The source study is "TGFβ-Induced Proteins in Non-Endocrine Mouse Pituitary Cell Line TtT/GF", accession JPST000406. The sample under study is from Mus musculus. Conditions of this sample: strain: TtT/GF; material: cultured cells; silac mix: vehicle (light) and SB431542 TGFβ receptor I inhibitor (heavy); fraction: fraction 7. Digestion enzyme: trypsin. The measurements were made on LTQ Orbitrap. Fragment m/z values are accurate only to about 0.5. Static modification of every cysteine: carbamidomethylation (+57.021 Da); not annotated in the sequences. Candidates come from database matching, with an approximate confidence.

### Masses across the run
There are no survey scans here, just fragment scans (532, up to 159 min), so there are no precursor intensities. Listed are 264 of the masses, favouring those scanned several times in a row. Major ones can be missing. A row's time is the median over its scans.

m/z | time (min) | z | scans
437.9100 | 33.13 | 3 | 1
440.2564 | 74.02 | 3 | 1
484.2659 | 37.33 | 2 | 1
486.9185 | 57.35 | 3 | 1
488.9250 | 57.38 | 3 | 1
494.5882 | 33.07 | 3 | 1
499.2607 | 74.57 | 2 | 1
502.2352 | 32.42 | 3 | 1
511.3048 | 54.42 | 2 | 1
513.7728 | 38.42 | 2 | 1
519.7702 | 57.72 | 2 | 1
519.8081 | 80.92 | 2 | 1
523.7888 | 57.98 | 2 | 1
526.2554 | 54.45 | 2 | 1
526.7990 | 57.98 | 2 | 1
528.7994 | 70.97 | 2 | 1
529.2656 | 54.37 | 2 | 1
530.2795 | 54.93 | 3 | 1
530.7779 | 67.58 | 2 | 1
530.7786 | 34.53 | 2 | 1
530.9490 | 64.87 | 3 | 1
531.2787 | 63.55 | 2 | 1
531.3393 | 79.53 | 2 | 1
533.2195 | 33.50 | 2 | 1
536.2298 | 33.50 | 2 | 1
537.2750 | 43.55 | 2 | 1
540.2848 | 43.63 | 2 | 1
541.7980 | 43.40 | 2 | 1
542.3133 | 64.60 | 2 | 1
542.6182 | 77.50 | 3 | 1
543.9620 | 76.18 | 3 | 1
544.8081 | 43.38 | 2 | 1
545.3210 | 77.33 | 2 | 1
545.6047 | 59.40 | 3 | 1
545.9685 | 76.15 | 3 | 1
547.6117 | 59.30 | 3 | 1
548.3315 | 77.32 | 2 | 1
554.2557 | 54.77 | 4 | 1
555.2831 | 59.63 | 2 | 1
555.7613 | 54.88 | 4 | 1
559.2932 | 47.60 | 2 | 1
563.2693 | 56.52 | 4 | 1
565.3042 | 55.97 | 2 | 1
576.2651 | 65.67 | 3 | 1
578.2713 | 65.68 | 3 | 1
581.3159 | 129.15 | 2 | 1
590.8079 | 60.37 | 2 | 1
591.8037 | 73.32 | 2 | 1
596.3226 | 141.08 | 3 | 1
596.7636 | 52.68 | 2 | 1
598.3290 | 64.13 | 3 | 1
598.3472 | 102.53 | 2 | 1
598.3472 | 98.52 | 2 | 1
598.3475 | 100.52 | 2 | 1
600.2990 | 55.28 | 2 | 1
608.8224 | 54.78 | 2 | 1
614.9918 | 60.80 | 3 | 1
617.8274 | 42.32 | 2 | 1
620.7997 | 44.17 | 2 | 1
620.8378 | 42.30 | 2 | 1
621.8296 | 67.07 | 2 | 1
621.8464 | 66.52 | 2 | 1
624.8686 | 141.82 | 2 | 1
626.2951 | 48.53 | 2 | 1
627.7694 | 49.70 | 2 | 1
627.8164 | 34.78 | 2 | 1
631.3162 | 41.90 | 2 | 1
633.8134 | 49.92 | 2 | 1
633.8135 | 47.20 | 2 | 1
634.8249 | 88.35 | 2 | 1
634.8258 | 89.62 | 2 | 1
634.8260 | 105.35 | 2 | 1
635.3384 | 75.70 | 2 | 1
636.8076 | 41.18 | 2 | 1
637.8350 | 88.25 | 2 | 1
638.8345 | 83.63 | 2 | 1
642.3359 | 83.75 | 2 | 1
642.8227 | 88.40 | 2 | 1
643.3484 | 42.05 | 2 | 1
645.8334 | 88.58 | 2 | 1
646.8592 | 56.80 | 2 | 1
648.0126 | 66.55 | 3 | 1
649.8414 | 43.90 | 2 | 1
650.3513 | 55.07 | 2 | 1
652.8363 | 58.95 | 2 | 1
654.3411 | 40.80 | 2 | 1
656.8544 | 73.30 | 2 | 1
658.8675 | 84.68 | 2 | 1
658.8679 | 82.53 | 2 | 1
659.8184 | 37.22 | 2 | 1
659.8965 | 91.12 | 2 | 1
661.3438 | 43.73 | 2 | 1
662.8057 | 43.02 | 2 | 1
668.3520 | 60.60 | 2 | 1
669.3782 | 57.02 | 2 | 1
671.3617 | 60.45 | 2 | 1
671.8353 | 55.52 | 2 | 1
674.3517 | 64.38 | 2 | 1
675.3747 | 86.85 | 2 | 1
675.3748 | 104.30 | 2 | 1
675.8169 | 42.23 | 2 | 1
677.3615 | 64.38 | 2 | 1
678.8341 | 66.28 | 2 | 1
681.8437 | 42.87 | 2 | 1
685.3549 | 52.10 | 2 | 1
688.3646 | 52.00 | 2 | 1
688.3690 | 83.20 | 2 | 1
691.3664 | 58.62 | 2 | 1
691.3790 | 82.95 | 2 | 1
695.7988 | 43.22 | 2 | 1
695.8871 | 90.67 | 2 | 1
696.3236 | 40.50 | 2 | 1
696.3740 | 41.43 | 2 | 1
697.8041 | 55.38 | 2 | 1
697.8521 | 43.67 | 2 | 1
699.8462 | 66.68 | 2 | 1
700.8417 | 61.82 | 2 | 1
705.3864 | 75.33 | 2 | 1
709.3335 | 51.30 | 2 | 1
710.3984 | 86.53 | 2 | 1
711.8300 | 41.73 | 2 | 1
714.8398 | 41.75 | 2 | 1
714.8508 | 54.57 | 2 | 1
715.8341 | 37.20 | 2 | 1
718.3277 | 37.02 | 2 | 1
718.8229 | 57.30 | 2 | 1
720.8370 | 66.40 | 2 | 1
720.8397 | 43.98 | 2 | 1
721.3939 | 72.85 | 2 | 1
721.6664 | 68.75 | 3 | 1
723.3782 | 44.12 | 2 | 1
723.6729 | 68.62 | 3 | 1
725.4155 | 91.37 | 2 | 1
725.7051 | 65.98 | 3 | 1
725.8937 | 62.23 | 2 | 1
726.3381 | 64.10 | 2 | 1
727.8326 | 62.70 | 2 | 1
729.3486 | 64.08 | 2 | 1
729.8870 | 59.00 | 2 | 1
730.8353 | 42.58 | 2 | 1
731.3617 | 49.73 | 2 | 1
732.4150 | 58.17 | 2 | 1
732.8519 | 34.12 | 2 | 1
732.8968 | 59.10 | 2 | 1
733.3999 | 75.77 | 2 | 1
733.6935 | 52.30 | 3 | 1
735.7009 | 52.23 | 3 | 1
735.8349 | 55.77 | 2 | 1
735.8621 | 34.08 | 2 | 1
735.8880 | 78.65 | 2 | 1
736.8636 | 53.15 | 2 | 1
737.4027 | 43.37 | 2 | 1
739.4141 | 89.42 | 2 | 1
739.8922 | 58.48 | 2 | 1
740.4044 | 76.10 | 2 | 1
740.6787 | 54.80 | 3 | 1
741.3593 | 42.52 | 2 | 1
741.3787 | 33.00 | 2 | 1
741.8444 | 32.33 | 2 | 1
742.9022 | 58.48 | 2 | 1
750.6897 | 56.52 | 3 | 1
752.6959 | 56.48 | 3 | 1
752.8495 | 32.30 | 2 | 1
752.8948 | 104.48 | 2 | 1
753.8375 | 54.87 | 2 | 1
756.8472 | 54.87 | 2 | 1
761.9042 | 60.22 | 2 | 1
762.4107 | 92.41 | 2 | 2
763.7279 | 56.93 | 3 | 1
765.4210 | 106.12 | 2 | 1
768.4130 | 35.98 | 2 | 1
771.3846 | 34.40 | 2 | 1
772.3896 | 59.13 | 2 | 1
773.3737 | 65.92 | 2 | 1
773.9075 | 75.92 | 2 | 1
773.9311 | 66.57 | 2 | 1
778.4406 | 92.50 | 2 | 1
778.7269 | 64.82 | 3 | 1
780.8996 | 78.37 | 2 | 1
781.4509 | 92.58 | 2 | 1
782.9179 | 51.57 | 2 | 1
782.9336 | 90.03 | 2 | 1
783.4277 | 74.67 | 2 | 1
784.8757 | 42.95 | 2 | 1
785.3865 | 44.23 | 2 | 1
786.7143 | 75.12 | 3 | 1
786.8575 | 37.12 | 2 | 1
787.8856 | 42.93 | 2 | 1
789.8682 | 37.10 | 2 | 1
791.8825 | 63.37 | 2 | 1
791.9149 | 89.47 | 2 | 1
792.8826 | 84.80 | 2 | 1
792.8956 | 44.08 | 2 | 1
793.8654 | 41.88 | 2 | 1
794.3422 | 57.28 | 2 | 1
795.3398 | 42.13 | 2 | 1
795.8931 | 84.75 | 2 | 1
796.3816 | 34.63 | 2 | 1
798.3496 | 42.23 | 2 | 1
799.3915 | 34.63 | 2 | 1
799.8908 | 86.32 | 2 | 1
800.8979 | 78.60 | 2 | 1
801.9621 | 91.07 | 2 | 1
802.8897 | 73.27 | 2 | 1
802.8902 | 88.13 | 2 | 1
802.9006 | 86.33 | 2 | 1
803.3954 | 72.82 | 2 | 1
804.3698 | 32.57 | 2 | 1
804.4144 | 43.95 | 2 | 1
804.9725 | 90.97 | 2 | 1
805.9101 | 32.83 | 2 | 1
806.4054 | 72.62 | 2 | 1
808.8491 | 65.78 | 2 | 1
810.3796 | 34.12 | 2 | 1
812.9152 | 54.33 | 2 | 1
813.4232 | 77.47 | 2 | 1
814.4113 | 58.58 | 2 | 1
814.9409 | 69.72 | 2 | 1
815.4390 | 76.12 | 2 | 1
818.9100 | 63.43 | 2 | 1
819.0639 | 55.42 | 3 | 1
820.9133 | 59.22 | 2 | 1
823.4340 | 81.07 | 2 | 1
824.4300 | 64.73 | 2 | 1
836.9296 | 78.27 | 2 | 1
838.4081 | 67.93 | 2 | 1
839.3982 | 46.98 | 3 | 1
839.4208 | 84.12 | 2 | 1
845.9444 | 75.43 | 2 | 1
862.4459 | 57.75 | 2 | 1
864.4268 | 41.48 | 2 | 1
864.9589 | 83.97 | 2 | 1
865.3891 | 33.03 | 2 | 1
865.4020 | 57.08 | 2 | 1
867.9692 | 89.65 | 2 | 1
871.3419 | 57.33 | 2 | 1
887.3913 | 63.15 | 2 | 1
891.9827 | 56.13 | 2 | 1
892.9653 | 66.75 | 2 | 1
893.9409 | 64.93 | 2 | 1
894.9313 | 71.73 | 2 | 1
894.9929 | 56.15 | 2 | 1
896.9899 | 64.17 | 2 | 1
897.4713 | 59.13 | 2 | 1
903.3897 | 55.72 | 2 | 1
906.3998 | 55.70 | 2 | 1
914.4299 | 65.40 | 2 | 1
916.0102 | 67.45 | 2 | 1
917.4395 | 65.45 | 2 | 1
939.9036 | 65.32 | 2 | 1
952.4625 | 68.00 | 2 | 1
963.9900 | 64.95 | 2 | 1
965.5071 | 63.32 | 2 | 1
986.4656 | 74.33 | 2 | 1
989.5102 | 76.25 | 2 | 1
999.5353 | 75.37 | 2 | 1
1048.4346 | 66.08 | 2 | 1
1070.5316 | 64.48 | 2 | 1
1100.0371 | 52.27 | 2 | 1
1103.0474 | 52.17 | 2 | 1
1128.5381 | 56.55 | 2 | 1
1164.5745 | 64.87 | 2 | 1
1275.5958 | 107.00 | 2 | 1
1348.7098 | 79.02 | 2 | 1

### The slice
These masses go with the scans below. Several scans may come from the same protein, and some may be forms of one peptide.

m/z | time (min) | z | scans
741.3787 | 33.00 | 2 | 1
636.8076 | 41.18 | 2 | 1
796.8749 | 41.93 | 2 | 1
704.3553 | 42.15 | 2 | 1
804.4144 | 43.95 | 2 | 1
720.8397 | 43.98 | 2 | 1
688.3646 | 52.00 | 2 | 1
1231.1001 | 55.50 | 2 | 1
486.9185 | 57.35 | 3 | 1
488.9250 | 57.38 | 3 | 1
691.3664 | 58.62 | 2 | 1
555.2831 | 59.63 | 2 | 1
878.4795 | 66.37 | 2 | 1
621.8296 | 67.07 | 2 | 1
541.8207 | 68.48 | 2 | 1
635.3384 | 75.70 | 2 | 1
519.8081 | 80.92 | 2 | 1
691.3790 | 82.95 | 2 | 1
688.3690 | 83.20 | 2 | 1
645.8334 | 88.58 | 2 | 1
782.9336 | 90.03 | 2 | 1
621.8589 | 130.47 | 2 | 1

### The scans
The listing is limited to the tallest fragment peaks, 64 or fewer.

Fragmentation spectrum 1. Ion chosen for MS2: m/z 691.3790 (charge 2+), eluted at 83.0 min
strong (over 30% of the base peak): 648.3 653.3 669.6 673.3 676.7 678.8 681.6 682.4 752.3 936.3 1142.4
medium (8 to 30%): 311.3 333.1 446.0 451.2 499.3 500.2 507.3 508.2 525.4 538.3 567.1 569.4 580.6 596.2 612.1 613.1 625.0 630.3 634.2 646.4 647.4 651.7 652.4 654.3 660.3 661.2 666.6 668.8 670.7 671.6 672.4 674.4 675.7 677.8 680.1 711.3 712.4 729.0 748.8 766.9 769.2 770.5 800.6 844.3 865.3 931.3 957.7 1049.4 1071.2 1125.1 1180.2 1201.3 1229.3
Fragment assignments:
y9: 936.3
y6: 653.3
y7: 752.3
b11: 1142.4
b6-18: 612.1
b3: 333.1
y10: 1049.4
y8: 865.3
b4: 446.0
b6: 630.3
y12^2: 634.2
b8: 844.3
y5: 538.3
y10^2: 525.4
b7-18: 711.3
b7: 729.0
b12: 1229.3
b10: 1071.2
y6+i: 654.3
Peptide candidates:
1. NSMIALVDNLASK[+6.0201] 99%

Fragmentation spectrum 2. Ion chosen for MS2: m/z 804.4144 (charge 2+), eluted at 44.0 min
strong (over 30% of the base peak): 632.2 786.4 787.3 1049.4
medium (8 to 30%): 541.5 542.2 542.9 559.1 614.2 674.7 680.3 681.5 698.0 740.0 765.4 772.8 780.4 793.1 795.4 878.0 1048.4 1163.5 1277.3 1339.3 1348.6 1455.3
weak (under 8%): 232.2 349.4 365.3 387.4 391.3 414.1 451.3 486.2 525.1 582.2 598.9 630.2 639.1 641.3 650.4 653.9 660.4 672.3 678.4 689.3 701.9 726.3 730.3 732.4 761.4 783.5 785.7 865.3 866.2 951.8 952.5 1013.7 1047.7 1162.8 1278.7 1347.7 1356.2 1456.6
Fragment assignments:
y10: 1049.4
b5-17: 542.2
y13^2: 674.7
b5: 559.1
y11: 1163.5
parent-18^2: 795.4
y13: 1348.6
y6: 680.3
y10^2: 525.1
y8: 865.3
y3: 365.3
b6-17: 639.1
y12-18^2: 630.2
y11^2: 582.2
y8+i: 866.2
y9: 952.5
Peptide candidates:
1. CVANNPSGQDSLLVK[+6.0201] 99%

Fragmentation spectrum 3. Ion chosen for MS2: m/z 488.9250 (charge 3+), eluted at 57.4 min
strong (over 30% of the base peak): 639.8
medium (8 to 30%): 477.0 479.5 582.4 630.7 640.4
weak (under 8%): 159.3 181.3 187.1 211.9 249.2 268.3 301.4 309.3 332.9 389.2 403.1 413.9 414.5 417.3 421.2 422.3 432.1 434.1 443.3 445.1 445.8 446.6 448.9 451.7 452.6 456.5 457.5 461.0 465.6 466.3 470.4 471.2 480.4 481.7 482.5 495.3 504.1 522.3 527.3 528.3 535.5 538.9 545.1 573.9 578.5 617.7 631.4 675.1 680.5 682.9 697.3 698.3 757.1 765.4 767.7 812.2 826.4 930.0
Fragment assignments:
y10^2: 639.8
y9^2: 582.4
y10-18^2: 630.7
y3: 422.3
b2: 187.1
y5: 698.3
b9^2: 522.3
y6^2: 413.9
y4: 535.5
y2: 309.3
Peptide candidates:
1. DADSIHQYLLQR[+6.0201] 99%

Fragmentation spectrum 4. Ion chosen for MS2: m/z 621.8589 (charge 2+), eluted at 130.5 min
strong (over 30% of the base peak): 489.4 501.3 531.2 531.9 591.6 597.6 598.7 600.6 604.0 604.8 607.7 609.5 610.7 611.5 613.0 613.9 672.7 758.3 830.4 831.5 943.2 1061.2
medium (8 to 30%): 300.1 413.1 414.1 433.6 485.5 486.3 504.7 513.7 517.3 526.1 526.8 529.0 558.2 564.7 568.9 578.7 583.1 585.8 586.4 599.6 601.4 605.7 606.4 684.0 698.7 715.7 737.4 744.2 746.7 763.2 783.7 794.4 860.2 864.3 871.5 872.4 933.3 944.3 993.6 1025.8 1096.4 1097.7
Fragment assignments:
parent-18^2: 613.0
y8: 830.4
y9: 943.2
y5: 489.4
y8+i: 831.5
b4: 413.1
y9+i: 944.3
b3: 300.1
y10^2: 529.0
b11: 1096.4
b7-17: 737.4
y11^2: 586.4
Peptide candidates:
1. ADLINNLGTIAK 90%

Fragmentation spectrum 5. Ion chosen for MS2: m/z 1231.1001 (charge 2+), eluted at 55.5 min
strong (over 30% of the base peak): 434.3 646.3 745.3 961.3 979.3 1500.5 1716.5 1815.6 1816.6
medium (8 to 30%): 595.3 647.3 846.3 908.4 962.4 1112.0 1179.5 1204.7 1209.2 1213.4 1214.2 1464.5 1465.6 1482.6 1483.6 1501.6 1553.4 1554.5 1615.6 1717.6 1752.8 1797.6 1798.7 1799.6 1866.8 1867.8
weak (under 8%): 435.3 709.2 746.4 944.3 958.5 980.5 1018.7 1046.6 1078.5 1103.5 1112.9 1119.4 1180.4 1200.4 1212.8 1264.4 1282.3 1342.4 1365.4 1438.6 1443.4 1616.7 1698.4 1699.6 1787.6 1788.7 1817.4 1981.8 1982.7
Fragment assignments:
b16: 1815.6
y6: 646.3
y4: 434.3
b16+i: 1816.6
y14: 1500.5
y9: 979.3
b15: 1716.5
b8: 961.3
y7: 745.3
y8: 908.4
b16-17: 1798.7
b13: 1482.6
y14+i: 1501.6
b14: 1553.4
y17: 1866.8
b15+i: 1717.6
y20^2: 1112.0
b13-18: 1464.5
b16-18: 1797.6
b5: 595.3
y6+i: 647.3
y11: 1179.5
y17+i: 1867.8
b16-17+i: 1799.6
b13+i: 1483.6
b14+i: 1554.5
b8+i: 962.4
y15: 1615.6
b7: 846.3
y16: 1752.8
b8-17: 944.3
y9+i: 980.5
y10: 1078.5
a16: 1787.6
y15+i: 1616.7
b11: 1282.3
b15-17: 1699.6
b11-18: 1264.4
y4+i: 435.3
y11+i: 1180.4
b10: 1119.4
b6: 709.2
b15-18: 1698.4
y18: 1981.8
y7+i: 746.4
y18+i: 1982.7
b12-18: 1365.4
Peptide candidates:
1. THIQDNHDGTYTVAYVPDVPGR[+6.0201] 99%

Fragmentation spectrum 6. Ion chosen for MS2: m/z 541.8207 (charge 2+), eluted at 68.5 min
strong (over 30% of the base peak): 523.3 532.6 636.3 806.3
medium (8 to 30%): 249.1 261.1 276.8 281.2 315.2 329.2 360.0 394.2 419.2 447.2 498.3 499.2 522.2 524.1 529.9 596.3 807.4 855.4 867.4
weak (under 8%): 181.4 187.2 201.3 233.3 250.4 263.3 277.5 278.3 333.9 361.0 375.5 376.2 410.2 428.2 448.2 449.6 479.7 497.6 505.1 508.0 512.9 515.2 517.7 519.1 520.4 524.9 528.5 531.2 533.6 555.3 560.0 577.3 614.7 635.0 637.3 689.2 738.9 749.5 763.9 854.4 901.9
Fragment assignments:
y7: 806.3
y4: 523.3
y5: 636.3
parent-18^2: 532.6
a2: 249.1
y4+i: 524.1
a4: 419.2
b4: 447.2
y7+i: 807.4
y3: 394.2
y5+i: 637.3
y3-18: 376.2
y6: 749.5
y4-18: 505.1
b4+i: 448.2
b6: 689.2
Peptide candidates:
1. YLGLLENVR[+6.0201] 99%

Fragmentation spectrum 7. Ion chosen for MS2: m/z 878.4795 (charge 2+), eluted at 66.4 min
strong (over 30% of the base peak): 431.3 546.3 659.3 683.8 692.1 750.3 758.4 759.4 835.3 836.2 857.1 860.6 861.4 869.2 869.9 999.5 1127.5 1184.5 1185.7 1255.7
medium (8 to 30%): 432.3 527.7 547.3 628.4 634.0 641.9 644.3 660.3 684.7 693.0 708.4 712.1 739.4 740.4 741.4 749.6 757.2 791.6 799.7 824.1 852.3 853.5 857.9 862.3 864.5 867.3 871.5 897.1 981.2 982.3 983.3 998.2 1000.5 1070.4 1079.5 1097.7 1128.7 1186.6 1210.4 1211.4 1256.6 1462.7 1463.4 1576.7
Fragment assignments:
y6: 758.4
y11: 1184.5
y3: 431.3
y12: 1255.7
y11+i: 1185.7
y4: 546.3
y5: 659.3
y8: 999.5
parent-18^2: 869.2
y6+i: 759.4
y14^2: 750.3
y16^2: 835.3
y10: 1127.5
y12+i: 1256.6
y15^2: 799.7
y8+i: 1000.5
b15: 1462.7
b9-18: 739.4
y5+i: 660.3
y10+i: 1128.7
y7-18: 853.5
b10-18: 867.3
b9: 757.2
y4+i: 547.3
y12^2: 628.4
y3+i: 432.3
y7: 871.5
b12-18: 1079.5
Peptide candidates:
1. SAVDQAGGAQIVIDHLR[+6.0201] 99%

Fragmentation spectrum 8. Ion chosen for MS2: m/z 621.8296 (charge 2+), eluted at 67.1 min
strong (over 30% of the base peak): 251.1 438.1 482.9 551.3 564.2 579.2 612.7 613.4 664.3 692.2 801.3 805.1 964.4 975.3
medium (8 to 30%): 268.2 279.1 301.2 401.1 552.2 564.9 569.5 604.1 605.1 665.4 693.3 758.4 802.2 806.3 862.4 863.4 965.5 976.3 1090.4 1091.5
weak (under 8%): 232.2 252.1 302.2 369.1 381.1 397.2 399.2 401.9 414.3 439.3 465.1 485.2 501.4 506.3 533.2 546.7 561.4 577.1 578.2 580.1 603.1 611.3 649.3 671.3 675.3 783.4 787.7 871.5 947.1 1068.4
Fragment assignments:
y8^2: 482.9
y7: 801.3
y6: 664.3
y9^2: 564.2
y5: 551.3
y8: 964.4
b4: 579.2
b5: 692.2
parent-18^2: 612.7
y4: 438.1
b8: 975.3
b6: 805.1
y7^2: 401.1
b9: 1090.4
b6+i: 806.3
b8+i: 976.3
y8+i: 965.5
y7+i: 802.2
b5+i: 693.3
b9+i: 1091.5
b2: 279.1
y6+i: 665.4
b7: 862.4
y5+i: 552.2
y4+i: 439.3
y5-18: 533.2
y3: 381.1
b4+i: 580.1
y7-18: 783.4
Peptide candidates:
1. DYYHILGIDK[+6.0201] 99%

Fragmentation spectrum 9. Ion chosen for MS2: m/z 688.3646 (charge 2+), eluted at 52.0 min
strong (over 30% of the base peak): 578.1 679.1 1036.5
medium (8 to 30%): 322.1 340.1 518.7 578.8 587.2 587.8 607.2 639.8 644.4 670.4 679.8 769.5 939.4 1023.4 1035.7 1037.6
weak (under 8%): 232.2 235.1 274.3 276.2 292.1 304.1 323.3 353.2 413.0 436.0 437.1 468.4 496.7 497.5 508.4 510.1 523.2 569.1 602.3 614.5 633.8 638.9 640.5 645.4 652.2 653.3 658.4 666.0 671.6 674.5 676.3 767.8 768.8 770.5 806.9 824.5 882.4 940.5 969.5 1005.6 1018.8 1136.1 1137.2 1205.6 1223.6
Fragment assignments:
y10: 1036.5
parent-18^2: 679.1
y11-18^2: 578.1
b3-18: 322.1
y11^2: 587.2
y10+i: 1037.6
b3: 340.1
y9: 939.4
y7: 769.5
b10: 1023.4
b6: 607.2
y10^2: 518.7
b12: 1223.6
y3: 353.2
b7-18: 676.3
b12-18: 1205.6
b4: 437.1
y9+i: 940.5
y7+i: 770.5
y8: 882.4
Peptide candidates:
1. SDHPGISITDLSK[+6.0201] 99%

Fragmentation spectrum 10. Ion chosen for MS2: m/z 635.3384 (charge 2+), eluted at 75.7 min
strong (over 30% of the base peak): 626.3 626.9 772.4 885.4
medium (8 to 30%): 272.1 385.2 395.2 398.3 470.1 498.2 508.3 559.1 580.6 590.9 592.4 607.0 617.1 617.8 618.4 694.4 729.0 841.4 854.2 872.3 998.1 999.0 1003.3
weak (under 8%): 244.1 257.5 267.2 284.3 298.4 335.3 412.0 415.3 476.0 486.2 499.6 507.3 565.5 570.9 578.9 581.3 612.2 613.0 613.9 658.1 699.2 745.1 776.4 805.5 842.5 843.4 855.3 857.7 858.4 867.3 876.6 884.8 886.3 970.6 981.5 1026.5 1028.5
Fragment assignments:
parent-18^2: 626.3
y7: 885.4
y6: 772.4
y3: 398.3
b8: 872.3
b9: 1003.3
b5: 498.2
b4: 385.2
b3: 272.1
y5: 612.2
y7+i: 886.3
y8-17: 981.5
a3: 244.1
y7-18: 867.3
y2: 267.2
Peptide candidates:
1. DGVILCTLMNK[+6.0201] 99%

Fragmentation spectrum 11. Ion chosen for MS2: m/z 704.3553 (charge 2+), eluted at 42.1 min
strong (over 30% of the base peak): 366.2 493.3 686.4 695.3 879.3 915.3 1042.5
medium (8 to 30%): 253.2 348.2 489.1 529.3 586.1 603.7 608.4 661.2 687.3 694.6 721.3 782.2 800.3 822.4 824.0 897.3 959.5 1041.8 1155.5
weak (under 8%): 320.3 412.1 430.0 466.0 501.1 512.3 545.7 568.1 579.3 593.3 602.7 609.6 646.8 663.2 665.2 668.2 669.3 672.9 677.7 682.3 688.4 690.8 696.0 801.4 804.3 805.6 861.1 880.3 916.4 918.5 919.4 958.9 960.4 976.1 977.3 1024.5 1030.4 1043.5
Fragment assignments:
y4: 493.3
y9: 1042.5
b8: 915.3
y8: 879.3
b3: 366.2
parent-18^2: 695.3
y5: 608.4
y10: 1155.5
b8-18: 897.3
y6: 721.3
b2: 253.2
b7-18: 782.2
b7: 800.3
b3-18: 348.2
b4: 529.3
y7: 822.4
b5: 586.1
y11^2: 646.8
b8+i: 916.4
y9-18: 1024.5
b6-18: 669.3
y8+i: 880.3
y9+i: 1043.5
a4: 501.1
b7+i: 801.4
Peptide candidates:
1. DHLYGTLDPNTR[+6.0201] 99%

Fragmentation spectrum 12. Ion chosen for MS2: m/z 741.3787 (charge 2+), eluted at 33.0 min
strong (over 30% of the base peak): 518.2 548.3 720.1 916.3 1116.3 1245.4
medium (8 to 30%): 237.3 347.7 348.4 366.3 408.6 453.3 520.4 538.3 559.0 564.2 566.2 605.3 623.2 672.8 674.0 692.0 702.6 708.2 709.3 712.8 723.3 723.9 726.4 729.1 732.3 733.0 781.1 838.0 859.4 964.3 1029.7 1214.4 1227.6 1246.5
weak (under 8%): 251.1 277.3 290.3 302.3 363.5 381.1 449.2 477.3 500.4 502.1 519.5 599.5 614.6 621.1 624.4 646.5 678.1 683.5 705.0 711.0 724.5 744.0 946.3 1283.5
Fragment assignments:
y11: 1245.4
y8: 916.3
y4: 518.2
y10: 1116.3
b5-18: 548.3
b6: 623.2
parent-18^2: 732.3
b5: 566.2
b9: 964.3
y12^2: 672.8
y7: 859.4
b6-18: 605.3
y11+i: 1246.5
a5: 538.3
b4: 453.3
b3: 366.3
y11-18: 1227.6
b11: 1214.4
y10^2: 559.0
b6+i: 624.4
b9-18: 946.3
b12-18: 1283.5
y3: 381.1
y4-18: 500.4
y2-17: 251.1
Peptide candidates:
1. HVESIGDPEHISR[+6.0201] 99%

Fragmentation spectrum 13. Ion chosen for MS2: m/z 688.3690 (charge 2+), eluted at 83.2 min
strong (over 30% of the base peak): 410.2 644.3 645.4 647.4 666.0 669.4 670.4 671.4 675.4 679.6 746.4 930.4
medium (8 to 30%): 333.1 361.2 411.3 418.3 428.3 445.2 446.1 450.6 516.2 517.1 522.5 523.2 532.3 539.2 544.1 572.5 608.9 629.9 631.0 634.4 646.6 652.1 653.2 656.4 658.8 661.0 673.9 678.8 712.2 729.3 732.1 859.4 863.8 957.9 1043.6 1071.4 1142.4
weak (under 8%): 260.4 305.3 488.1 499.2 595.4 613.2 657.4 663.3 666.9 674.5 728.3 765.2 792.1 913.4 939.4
Compared with scan 1, the neutral mass is about 6.02 Da lighter. Shared peaks include scan 1's b3, b7, b10 and b11. Moved by the same mass: that scan's y5 to 532.3, y6 to 647.4, y7 to 746.4, y8 to 859.4, y9 to 930.4.
Fragment assignments:
y9: 930.4
y7: 746.4
y6: 647.4
parent-18^2: 679.6
b3: 333.1
y10: 1043.6
y8: 859.4
b11: 1142.4
b5: 517.1
y5: 532.3
b7: 729.3
b10: 1071.4
y10^2: 522.5
y4: 418.3
b5-18: 499.2
y7-18: 728.3
b6-17: 613.2
y9-17: 913.4
Peptide candidates:
1. NSMIALVDNLASK 99%

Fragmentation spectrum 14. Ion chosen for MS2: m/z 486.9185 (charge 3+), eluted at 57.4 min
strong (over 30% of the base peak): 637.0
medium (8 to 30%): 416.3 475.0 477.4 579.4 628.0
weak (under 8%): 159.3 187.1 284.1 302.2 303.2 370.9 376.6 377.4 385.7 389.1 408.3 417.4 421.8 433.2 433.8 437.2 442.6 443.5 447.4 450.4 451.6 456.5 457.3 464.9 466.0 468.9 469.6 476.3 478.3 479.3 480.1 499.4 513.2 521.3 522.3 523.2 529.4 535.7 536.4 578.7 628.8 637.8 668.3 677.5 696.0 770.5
Against scan 3, this peptide measures about 6.02 Da lighter. Shared peaks include scan 3's b2 and b9^2. Moved by the same mass, divided by the ion's charge: scan 3's y2 to 303.2, y3 to 416.3, y4 to 529.4, y9^2 to 579.4, y10^2 to 637.0.
Fragment assignments:
y10^2: 637.0
y9^2: 579.4
y10-18^2: 628.0
y3: 416.3
b2: 187.1
b9^2: 522.3
y4: 529.4
b4: 389.1
y2: 303.2
y3+i: 417.4
Peptide candidates:
1. DADSIHQYLLQR 99%

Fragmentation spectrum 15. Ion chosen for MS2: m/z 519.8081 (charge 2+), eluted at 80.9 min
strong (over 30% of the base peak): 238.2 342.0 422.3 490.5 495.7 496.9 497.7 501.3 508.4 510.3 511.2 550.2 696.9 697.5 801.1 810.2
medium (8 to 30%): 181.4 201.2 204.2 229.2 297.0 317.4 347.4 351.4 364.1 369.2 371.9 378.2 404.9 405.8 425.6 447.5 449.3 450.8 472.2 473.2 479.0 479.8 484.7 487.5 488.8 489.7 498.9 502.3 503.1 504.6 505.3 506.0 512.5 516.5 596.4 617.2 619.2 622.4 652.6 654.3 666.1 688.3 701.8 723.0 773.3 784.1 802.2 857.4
Fragment assignments:
y6: 697.5
y4: 422.3
y7: 810.2
y5: 550.2
y2: 238.2
b3: 342.0
b5: 617.2
b2: 229.2
y7^2: 405.8
b6: 688.3
Peptide candidates:
1. DLLFQALGR[+6.0201] 99%

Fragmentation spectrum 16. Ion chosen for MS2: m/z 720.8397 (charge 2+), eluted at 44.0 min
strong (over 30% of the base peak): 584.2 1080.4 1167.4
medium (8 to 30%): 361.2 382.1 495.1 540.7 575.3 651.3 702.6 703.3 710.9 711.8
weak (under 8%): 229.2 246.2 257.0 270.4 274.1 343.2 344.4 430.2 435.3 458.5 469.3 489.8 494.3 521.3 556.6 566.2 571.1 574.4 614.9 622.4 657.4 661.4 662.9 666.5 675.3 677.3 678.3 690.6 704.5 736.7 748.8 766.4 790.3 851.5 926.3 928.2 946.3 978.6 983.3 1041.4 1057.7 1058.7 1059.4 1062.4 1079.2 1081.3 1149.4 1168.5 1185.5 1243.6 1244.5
Fragment assignments:
y11: 1080.4
y12: 1167.4
y12^2: 584.2
b3: 361.2
y11^2: 540.7
parent-18^2: 711.8
y5: 495.1
y12-18^2: 575.3
y4: 382.1
y7: 651.3
b2: 274.1
b10: 1059.4
b9: 946.3
b10-18: 1041.4
y8: 766.4
y10: 983.3
y11+i: 1081.3
b12-18: 1185.5
y9: 926.3
b9-18: 928.2
y12-18: 1149.4
y11-18: 1062.4
b6: 675.3
y12+i: 1168.5
b7: 790.3
Peptide candidates:
1. CLSPGCDGVLGSGR[+6.0201] 99%

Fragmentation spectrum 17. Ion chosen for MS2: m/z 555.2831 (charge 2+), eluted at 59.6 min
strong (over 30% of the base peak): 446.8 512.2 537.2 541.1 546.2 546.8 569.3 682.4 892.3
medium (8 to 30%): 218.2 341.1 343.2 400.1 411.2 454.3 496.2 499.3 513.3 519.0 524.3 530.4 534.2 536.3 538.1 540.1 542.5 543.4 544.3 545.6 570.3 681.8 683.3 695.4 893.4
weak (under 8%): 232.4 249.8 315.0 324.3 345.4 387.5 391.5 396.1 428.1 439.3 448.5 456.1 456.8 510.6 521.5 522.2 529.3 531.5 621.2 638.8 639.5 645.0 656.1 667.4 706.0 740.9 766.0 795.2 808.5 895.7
Fragment assignments:
y4: 569.3
y7^2: 446.8
parent-18^2: 546.2
y7: 892.3
y5: 682.4
b5: 541.1
y3: 454.3
b2: 218.2
y2: 341.1
y7+i: 893.4
y4+i: 570.3
y5+i: 683.3
b3: 315.0
b4: 428.1
Peptide candidates:
1. CGPLIDLCR[+6.0201] 99%

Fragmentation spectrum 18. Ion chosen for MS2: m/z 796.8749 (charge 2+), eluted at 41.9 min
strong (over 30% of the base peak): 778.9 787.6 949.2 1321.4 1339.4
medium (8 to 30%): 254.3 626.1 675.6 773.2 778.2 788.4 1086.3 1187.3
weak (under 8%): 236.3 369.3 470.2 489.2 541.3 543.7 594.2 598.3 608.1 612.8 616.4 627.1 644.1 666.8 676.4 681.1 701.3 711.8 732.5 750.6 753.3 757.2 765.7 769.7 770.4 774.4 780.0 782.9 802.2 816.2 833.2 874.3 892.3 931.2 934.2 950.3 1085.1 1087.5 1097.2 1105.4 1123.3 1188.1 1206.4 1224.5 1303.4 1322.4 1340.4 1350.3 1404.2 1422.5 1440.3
Fragment assignments:
parent-18^2: 787.6
b11-18: 1321.4
y8: 949.2
b11: 1339.4
y9: 1086.3
y11^2: 675.6
y10: 1187.3
b6-18: 773.2
b5-18: 626.1
y10^2: 594.2
b11+i: 1340.4
b11-18+i: 1322.4
y9^2: 543.7
y6: 701.3
y11: 1350.3
y8+i: 950.3
b5: 644.1
b10-18: 1206.4
b12: 1440.3
y4: 470.2
b4-18: 489.2
b12-18: 1422.5
b5-18+i: 627.1
b10: 1224.5
y7: 802.2
b9: 1123.3
b9-18: 1105.4
y8-18: 931.2
b7-18: 874.3
b7: 892.3
Peptide candidates:
1. EIYTHFTCATDTK[+6.0201] 99%

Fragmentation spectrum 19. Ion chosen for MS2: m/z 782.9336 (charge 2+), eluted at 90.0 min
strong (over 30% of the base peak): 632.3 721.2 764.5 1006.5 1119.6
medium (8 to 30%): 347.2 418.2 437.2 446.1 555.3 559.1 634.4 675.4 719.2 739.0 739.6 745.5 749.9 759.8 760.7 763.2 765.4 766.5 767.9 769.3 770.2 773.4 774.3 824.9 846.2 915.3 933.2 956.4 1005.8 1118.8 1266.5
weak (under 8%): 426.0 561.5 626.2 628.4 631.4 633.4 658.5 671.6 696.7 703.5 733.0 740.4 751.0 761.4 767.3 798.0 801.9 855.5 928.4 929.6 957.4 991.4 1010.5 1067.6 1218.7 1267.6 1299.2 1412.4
Fragment assignments:
y10: 1119.6
y9: 1006.5
y6: 632.3
b4: 446.1
y3-18: 347.2
b8: 933.2
b6: 719.2
y7: 745.5
a4: 418.2
b5: 559.1
b8-18: 915.3
y6+i: 633.4
y11: 1218.7
Peptide candidates:
1. CDAVLCTLPLGVLK[+6.0201] 99%

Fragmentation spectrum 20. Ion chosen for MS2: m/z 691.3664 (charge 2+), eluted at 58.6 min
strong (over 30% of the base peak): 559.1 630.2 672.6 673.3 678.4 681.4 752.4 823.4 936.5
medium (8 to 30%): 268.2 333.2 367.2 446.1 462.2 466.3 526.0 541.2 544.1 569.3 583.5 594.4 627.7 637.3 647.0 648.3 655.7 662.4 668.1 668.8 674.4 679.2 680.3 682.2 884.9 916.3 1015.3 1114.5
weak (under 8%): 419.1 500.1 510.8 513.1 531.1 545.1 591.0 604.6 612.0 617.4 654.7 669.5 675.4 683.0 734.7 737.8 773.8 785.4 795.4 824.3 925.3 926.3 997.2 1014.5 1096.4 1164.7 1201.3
Fragment assignments:
y8: 823.4
y6: 681.4
y7: 752.4
b5: 559.1
b6: 630.2
y9: 936.5
y6+i: 682.2
b11: 1114.5
y2: 268.2
y3: 367.2
y4: 466.3
y5: 594.4
b10: 1015.3
b9: 916.3
b4: 446.1
b5-18: 541.2
a5: 531.1
y8+i: 824.3
y11: 1164.7
Peptide candidates:
1. CGDLLAASQVVSR[+6.0201] 99%

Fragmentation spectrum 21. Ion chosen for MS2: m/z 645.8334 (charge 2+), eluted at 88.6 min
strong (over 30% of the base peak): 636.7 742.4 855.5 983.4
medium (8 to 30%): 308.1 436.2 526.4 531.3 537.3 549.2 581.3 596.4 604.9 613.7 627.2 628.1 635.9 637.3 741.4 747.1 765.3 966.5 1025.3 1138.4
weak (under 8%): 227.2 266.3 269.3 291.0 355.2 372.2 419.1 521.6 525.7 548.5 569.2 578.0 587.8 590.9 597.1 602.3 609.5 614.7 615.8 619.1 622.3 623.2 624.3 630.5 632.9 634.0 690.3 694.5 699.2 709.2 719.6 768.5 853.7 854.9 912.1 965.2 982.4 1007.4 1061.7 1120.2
Fragment assignments:
parent-18^2: 636.7
y6: 742.4
y8: 983.4
y7: 855.5
y4: 526.4
b6: 765.3
y8-17: 966.5
b8: 1025.3
b3: 436.2
b2: 308.1
b6-18: 747.1
b9: 1138.4
b4: 549.2
b4-18: 531.3
b8-18: 1007.4
y2: 266.3
b3-17: 419.1
Peptide candidates:
1. CM[+15.9949]QLTDFILK[+6.0201] 99%

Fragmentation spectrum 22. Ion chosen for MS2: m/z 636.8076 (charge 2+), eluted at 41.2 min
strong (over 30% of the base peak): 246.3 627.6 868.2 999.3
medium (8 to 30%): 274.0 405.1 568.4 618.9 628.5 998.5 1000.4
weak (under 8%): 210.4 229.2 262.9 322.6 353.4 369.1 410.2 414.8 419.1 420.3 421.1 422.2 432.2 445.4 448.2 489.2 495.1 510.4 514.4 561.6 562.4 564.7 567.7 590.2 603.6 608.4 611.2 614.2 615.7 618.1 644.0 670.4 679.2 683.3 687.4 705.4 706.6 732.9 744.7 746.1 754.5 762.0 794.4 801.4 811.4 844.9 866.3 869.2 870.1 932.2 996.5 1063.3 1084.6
Fragment assignments:
y10: 999.3
y9: 868.2
parent-18^2: 627.6
a2: 246.3
b3: 405.1
b2: 274.0
y10+i: 1000.4
y6: 568.4
y7: 683.3
y8: 811.4
b6: 705.4
y4: 410.2
b10: 1063.3
y8-17: 794.4
b5: 590.2
y9+i: 869.2
Peptide candidates:
1. CIMGQDGTSLGK[+6.0201] 99%

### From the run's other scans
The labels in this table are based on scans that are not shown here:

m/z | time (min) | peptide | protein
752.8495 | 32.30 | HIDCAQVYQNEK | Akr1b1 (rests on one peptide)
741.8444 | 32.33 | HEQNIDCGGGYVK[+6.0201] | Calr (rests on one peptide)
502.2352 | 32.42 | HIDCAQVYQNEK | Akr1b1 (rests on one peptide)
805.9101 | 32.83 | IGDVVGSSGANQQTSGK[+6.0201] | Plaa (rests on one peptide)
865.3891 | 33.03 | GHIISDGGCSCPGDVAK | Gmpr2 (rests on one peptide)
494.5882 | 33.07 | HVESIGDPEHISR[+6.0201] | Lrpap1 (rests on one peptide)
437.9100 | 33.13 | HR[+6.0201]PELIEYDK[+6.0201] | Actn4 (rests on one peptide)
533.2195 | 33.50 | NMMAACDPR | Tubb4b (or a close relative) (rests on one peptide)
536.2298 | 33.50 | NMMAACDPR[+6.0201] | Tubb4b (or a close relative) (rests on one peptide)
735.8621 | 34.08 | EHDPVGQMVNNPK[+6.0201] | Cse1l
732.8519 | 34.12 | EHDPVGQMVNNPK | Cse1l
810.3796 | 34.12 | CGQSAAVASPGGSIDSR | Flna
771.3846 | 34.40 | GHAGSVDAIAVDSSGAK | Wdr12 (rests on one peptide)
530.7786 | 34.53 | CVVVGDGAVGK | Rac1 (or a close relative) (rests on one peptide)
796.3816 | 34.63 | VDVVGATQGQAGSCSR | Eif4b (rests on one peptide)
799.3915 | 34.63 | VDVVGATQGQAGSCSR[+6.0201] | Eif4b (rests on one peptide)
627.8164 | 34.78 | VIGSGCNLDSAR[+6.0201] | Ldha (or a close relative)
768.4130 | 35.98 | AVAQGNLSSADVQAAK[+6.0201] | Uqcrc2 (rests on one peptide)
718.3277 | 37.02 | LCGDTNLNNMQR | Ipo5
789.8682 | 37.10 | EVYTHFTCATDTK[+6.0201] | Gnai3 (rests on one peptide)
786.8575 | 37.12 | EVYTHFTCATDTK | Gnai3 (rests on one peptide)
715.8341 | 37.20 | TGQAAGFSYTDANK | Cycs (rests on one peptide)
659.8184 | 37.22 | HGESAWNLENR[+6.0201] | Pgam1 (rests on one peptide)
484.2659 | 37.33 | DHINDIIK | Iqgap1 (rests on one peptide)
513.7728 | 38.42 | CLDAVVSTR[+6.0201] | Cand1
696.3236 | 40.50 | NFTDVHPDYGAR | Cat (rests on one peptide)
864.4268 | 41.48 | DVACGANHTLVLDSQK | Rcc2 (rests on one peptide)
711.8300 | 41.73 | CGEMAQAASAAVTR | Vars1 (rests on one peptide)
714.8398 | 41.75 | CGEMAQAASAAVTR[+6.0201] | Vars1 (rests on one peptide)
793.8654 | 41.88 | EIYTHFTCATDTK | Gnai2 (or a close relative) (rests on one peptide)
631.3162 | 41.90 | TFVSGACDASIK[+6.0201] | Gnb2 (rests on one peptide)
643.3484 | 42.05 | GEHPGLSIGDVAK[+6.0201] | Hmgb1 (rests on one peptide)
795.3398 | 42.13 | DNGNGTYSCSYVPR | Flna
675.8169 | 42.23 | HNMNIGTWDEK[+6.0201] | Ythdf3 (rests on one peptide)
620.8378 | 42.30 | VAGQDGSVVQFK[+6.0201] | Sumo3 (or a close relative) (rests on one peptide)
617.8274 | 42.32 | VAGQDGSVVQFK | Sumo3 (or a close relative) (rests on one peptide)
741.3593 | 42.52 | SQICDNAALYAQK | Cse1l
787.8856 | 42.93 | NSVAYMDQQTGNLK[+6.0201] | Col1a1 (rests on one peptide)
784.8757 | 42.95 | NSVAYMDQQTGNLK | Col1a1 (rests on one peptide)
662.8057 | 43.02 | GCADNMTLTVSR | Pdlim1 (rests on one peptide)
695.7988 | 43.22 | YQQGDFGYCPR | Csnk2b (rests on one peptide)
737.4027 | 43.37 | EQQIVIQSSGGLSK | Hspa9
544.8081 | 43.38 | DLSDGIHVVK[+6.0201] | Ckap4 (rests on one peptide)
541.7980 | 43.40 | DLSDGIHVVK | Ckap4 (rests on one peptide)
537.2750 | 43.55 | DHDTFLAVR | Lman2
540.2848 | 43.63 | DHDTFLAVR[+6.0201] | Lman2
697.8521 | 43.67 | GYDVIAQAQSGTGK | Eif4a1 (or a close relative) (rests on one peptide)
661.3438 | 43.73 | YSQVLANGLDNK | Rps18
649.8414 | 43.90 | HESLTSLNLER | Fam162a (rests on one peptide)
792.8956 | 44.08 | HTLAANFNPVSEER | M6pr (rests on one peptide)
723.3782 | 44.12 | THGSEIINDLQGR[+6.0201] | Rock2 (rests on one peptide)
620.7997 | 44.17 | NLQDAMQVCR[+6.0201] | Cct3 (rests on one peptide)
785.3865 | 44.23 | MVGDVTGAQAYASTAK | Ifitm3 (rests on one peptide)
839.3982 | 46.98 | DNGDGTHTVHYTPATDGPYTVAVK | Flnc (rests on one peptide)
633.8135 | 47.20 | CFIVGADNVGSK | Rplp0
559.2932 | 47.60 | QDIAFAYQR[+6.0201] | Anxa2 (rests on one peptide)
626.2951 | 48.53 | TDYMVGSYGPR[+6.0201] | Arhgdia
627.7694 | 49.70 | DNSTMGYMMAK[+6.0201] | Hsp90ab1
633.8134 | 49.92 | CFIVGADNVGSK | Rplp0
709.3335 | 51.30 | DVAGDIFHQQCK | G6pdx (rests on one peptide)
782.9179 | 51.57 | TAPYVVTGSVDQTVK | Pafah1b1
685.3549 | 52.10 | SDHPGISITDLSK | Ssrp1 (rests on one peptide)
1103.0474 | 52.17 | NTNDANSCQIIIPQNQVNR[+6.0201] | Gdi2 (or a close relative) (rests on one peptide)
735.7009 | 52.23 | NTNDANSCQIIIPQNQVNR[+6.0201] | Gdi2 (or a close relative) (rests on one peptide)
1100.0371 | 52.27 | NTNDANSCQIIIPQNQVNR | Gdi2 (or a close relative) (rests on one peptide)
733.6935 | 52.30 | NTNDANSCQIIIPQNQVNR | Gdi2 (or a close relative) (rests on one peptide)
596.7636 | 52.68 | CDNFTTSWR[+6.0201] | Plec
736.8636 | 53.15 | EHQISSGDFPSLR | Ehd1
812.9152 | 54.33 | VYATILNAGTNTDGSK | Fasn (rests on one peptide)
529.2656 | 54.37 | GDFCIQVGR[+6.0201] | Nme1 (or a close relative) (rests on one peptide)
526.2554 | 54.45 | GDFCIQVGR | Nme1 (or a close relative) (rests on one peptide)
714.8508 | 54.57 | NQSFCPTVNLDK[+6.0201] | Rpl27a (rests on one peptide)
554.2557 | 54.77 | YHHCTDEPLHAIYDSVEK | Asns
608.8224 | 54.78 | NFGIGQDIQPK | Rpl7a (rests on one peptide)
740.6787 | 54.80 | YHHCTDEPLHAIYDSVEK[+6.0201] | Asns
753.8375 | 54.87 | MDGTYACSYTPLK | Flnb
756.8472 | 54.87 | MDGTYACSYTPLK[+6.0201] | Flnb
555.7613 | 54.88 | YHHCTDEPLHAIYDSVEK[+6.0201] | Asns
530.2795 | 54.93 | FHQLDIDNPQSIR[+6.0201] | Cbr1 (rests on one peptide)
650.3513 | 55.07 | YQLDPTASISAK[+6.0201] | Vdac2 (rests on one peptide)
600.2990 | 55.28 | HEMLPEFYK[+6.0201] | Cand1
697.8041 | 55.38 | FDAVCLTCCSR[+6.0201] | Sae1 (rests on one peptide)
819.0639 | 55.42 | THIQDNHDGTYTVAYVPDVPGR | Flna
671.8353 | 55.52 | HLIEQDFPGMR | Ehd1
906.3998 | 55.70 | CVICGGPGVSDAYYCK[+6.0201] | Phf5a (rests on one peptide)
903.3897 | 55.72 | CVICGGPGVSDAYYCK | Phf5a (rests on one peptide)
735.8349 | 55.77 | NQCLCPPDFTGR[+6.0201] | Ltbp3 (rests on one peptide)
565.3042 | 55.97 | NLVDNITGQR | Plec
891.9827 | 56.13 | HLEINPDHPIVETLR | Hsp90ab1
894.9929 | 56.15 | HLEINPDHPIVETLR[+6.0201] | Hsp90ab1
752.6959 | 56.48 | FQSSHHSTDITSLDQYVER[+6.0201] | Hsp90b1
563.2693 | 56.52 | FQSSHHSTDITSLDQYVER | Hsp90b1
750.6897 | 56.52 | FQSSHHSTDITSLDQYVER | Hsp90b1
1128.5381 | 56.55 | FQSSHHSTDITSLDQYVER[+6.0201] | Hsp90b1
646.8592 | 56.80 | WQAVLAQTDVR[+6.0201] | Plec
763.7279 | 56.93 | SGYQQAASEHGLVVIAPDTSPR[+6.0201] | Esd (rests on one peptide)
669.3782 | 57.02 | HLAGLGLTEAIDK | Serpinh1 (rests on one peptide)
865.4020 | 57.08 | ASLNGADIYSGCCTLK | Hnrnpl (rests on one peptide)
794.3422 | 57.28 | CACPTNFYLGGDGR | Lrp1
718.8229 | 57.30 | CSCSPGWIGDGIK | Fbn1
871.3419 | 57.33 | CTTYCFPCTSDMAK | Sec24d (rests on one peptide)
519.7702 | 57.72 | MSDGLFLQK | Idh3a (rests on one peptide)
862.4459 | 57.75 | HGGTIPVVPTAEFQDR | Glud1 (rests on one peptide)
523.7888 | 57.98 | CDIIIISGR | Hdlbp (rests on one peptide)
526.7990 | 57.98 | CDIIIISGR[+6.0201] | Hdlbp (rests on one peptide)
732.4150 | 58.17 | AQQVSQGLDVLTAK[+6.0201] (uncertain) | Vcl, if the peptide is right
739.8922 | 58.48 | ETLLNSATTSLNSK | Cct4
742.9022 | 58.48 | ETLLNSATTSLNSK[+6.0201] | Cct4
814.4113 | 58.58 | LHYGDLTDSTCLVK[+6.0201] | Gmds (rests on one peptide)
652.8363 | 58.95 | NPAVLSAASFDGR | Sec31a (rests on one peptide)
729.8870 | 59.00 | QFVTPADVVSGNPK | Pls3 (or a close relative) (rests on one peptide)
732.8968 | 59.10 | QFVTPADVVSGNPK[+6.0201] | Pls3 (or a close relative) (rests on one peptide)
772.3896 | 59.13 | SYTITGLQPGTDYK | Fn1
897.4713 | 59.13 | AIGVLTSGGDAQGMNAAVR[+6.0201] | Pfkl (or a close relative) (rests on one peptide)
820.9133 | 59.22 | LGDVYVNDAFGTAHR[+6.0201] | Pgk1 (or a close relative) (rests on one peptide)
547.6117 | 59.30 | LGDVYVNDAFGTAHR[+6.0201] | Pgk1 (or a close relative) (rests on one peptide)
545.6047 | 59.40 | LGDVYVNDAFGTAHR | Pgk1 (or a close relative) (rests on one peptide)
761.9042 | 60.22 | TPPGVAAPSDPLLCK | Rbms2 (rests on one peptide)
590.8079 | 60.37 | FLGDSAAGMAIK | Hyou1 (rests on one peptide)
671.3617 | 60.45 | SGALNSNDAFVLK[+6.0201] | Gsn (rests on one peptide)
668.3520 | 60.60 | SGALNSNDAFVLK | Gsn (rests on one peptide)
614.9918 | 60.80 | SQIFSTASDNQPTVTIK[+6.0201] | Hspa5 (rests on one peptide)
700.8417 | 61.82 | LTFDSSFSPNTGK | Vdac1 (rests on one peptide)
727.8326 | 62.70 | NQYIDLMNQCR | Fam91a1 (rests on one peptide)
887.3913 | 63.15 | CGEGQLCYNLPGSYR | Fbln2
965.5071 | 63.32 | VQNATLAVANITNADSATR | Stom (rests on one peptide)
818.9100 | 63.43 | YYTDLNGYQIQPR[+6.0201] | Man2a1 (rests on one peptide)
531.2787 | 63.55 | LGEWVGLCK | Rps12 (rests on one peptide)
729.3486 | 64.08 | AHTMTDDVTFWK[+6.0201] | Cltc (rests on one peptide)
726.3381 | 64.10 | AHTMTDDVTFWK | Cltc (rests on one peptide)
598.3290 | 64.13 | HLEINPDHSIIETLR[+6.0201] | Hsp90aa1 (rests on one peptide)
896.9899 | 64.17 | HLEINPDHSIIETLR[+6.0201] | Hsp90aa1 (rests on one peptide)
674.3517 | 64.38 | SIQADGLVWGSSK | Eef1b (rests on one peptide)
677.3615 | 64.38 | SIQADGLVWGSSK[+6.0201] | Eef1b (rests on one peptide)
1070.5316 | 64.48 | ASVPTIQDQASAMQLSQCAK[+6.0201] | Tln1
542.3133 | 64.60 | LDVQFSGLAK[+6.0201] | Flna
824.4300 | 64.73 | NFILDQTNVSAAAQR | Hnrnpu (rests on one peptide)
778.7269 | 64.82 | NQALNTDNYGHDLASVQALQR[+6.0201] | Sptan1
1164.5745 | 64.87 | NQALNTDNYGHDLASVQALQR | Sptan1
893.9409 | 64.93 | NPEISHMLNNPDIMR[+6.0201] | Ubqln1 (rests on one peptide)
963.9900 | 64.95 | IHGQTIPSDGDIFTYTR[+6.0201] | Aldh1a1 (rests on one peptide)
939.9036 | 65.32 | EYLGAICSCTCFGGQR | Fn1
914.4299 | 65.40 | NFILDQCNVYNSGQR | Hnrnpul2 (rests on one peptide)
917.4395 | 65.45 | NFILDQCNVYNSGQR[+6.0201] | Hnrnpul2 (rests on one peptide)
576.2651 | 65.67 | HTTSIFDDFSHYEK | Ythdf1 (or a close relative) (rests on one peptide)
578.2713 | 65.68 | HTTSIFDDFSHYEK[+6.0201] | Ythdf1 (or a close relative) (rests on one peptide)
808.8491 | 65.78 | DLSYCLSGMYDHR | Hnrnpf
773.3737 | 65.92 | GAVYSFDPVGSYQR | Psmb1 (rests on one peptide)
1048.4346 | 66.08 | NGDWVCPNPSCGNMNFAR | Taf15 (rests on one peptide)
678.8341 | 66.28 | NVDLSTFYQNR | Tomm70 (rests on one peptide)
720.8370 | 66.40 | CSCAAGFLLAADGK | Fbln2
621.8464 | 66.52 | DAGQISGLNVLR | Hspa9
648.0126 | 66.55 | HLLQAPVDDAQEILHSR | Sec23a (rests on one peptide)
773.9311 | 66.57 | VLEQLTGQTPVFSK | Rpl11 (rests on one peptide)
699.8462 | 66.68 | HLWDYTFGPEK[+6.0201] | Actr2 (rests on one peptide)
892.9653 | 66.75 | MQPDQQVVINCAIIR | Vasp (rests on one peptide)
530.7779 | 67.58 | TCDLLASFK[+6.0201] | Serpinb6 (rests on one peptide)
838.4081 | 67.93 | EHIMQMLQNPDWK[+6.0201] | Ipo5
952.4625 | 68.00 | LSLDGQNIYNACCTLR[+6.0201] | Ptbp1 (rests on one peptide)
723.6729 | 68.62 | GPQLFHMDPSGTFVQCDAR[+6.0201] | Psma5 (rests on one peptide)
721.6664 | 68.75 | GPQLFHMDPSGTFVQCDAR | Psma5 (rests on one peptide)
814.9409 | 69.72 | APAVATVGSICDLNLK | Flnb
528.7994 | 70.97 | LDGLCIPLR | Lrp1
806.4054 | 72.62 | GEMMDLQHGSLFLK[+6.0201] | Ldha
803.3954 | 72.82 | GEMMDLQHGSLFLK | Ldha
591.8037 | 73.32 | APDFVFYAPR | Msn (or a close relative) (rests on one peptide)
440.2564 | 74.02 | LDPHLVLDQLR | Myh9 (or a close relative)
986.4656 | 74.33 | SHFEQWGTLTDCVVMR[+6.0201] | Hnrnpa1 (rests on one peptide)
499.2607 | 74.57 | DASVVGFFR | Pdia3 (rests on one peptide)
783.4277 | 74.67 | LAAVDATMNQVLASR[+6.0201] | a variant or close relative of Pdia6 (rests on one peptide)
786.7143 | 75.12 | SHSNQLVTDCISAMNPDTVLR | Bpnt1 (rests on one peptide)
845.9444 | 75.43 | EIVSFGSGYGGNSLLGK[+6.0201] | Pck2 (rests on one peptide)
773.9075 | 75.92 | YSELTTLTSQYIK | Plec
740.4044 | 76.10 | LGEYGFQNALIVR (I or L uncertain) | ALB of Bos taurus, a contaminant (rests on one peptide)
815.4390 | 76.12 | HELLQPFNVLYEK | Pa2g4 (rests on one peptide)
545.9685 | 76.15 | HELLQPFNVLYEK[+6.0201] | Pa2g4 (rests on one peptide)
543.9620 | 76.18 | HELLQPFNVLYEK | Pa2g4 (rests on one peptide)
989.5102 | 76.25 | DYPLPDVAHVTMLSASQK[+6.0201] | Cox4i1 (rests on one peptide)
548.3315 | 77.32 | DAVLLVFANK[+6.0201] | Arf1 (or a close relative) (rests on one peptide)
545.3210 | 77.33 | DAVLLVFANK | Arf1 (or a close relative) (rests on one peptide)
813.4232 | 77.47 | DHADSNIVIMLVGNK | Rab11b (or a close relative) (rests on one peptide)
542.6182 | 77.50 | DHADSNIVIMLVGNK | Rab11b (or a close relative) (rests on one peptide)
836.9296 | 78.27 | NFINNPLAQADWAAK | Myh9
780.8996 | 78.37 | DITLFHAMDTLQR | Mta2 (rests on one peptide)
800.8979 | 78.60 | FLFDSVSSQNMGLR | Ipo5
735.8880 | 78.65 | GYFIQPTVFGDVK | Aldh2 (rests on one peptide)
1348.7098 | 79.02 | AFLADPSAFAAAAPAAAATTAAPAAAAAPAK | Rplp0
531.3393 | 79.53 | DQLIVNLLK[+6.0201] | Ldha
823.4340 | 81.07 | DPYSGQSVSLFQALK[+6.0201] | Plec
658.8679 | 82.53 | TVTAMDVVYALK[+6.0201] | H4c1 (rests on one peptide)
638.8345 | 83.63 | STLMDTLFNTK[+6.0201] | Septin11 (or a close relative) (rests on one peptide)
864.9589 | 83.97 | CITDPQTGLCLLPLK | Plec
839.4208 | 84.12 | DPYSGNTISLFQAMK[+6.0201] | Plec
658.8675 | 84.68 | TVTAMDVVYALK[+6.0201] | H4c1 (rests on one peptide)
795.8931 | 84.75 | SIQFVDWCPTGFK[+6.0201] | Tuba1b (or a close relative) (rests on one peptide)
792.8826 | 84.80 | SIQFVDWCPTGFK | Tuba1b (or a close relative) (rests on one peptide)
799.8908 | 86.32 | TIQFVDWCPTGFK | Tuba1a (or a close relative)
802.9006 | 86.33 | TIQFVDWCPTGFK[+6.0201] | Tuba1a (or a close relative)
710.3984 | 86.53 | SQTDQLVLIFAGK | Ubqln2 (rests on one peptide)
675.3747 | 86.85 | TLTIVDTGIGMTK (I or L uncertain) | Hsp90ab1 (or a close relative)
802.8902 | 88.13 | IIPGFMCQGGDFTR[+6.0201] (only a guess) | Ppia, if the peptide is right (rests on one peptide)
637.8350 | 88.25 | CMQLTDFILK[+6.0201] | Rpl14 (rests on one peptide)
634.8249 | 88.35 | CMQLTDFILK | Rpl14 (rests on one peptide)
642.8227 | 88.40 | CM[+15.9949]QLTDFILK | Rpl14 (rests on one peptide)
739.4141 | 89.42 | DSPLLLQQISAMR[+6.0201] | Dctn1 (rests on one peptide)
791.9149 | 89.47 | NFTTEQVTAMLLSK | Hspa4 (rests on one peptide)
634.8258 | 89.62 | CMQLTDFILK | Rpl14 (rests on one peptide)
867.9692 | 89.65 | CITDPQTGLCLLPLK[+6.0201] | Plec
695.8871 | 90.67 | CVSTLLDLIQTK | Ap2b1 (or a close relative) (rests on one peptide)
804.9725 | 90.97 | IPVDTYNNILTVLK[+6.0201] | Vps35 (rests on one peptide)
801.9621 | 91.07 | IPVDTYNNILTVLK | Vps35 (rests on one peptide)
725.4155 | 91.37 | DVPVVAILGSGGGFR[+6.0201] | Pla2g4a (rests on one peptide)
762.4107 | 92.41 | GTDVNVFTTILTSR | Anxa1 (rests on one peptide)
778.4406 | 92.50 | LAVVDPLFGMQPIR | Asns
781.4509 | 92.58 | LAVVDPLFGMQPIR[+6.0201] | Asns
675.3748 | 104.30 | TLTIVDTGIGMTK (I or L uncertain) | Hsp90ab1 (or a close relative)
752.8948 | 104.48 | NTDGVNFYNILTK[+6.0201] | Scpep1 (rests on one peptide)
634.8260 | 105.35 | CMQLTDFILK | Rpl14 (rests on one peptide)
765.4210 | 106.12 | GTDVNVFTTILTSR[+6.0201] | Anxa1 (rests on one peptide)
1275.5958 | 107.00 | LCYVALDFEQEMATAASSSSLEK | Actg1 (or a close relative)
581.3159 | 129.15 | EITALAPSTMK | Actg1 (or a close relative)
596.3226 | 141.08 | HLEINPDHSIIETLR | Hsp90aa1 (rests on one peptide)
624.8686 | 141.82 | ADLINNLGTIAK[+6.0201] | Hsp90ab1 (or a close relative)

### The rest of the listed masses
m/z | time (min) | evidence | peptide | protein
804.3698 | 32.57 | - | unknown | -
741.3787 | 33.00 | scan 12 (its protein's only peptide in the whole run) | HVESIGDPEHISR[+6.0201] | Lrpap1 (rests on one peptide)
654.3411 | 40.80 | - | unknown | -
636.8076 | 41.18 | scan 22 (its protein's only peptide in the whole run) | CIMGQDGTSLGK[+6.0201] | Sptlc2 (rests on one peptide)
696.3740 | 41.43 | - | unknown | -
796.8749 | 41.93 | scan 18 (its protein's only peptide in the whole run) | EIYTHFTCATDTK[+6.0201] | Gnai2 (or a close relative) (rests on one peptide)
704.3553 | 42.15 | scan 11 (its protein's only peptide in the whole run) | DHLYGTLDPNTR[+6.0201] | Dync1h1 (rests on one peptide)
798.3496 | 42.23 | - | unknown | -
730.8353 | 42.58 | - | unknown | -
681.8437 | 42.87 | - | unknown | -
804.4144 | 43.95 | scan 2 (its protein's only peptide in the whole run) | CVANNPSGQDSLLVK[+6.0201] | Igsf10 (rests on one peptide)
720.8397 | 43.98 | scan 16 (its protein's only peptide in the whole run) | CLSPGCDGVLGSGR[+6.0201] | Adamtsl4 (rests on one peptide)
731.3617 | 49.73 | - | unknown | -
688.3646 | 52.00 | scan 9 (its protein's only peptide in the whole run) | SDHPGISITDLSK[+6.0201] | Ssrp1 (rests on one peptide)
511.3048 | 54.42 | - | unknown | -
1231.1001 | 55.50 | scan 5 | THIQDNHDGTYTVAYVPDVPGR[+6.0201] | Flna
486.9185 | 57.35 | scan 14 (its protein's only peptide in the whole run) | DADSIHQYLLQR | Npepps (rests on one peptide)
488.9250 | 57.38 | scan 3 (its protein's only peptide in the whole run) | DADSIHQYLLQR[+6.0201] | Npepps (rests on one peptide)
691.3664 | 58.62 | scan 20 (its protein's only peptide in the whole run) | CGDLLAASQVVSR[+6.0201] | Nup93 (rests on one peptide)
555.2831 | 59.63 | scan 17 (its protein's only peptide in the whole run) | CGPLIDLCR[+6.0201] | Tars1 (rests on one peptide)
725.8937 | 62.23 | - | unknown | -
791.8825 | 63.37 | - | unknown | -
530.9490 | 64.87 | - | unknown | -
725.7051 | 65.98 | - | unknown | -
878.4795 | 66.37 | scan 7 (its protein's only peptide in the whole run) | SAVDQAGGAQIVIDHLR[+6.0201] | Rap1gds1 (rests on one peptide)
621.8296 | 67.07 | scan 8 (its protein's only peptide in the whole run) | DYYHILGIDK[+6.0201] | Dnajb4 (rests on one peptide)
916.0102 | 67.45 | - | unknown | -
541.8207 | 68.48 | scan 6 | YLGLLENVR[+6.0201] | Myo1d (or a close relative)
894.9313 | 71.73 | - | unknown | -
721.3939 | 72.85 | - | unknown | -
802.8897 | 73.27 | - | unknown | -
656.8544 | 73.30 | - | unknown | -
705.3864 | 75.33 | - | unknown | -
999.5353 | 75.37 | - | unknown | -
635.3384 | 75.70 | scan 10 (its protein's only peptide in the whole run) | DGVILCTLMNK[+6.0201] | Cnn2 (rests on one peptide)
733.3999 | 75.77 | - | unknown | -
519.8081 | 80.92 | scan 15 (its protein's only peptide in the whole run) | DLLFQALGR[+6.0201] | Farsb (rests on one peptide)
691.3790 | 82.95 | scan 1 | NSMIALVDNLASK[+6.0201] | Myo1d
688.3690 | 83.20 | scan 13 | NSMIALVDNLASK | Myo1d
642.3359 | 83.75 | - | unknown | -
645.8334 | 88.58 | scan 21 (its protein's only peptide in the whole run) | CM[+15.9949]QLTDFILK[+6.0201] | Rpl14 (rests on one peptide)
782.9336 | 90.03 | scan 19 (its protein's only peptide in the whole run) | CDAVLCTLPLGVLK[+6.0201] | Kdm1a (rests on one peptide)
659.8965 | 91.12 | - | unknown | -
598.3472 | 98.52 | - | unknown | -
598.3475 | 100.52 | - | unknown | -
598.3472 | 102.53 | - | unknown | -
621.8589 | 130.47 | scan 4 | ADLINNLGTIAK | Hsp90ab1 (or a close relative)

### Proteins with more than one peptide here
- Scans 1, 6 and 13: 2 peptides of Unconventional myosin-Id (Myo1d, Q5SYD0). These scans cover residues 570-582 and 612-620 of its 1006 residues. 1 of the peptides could also come from a close relative.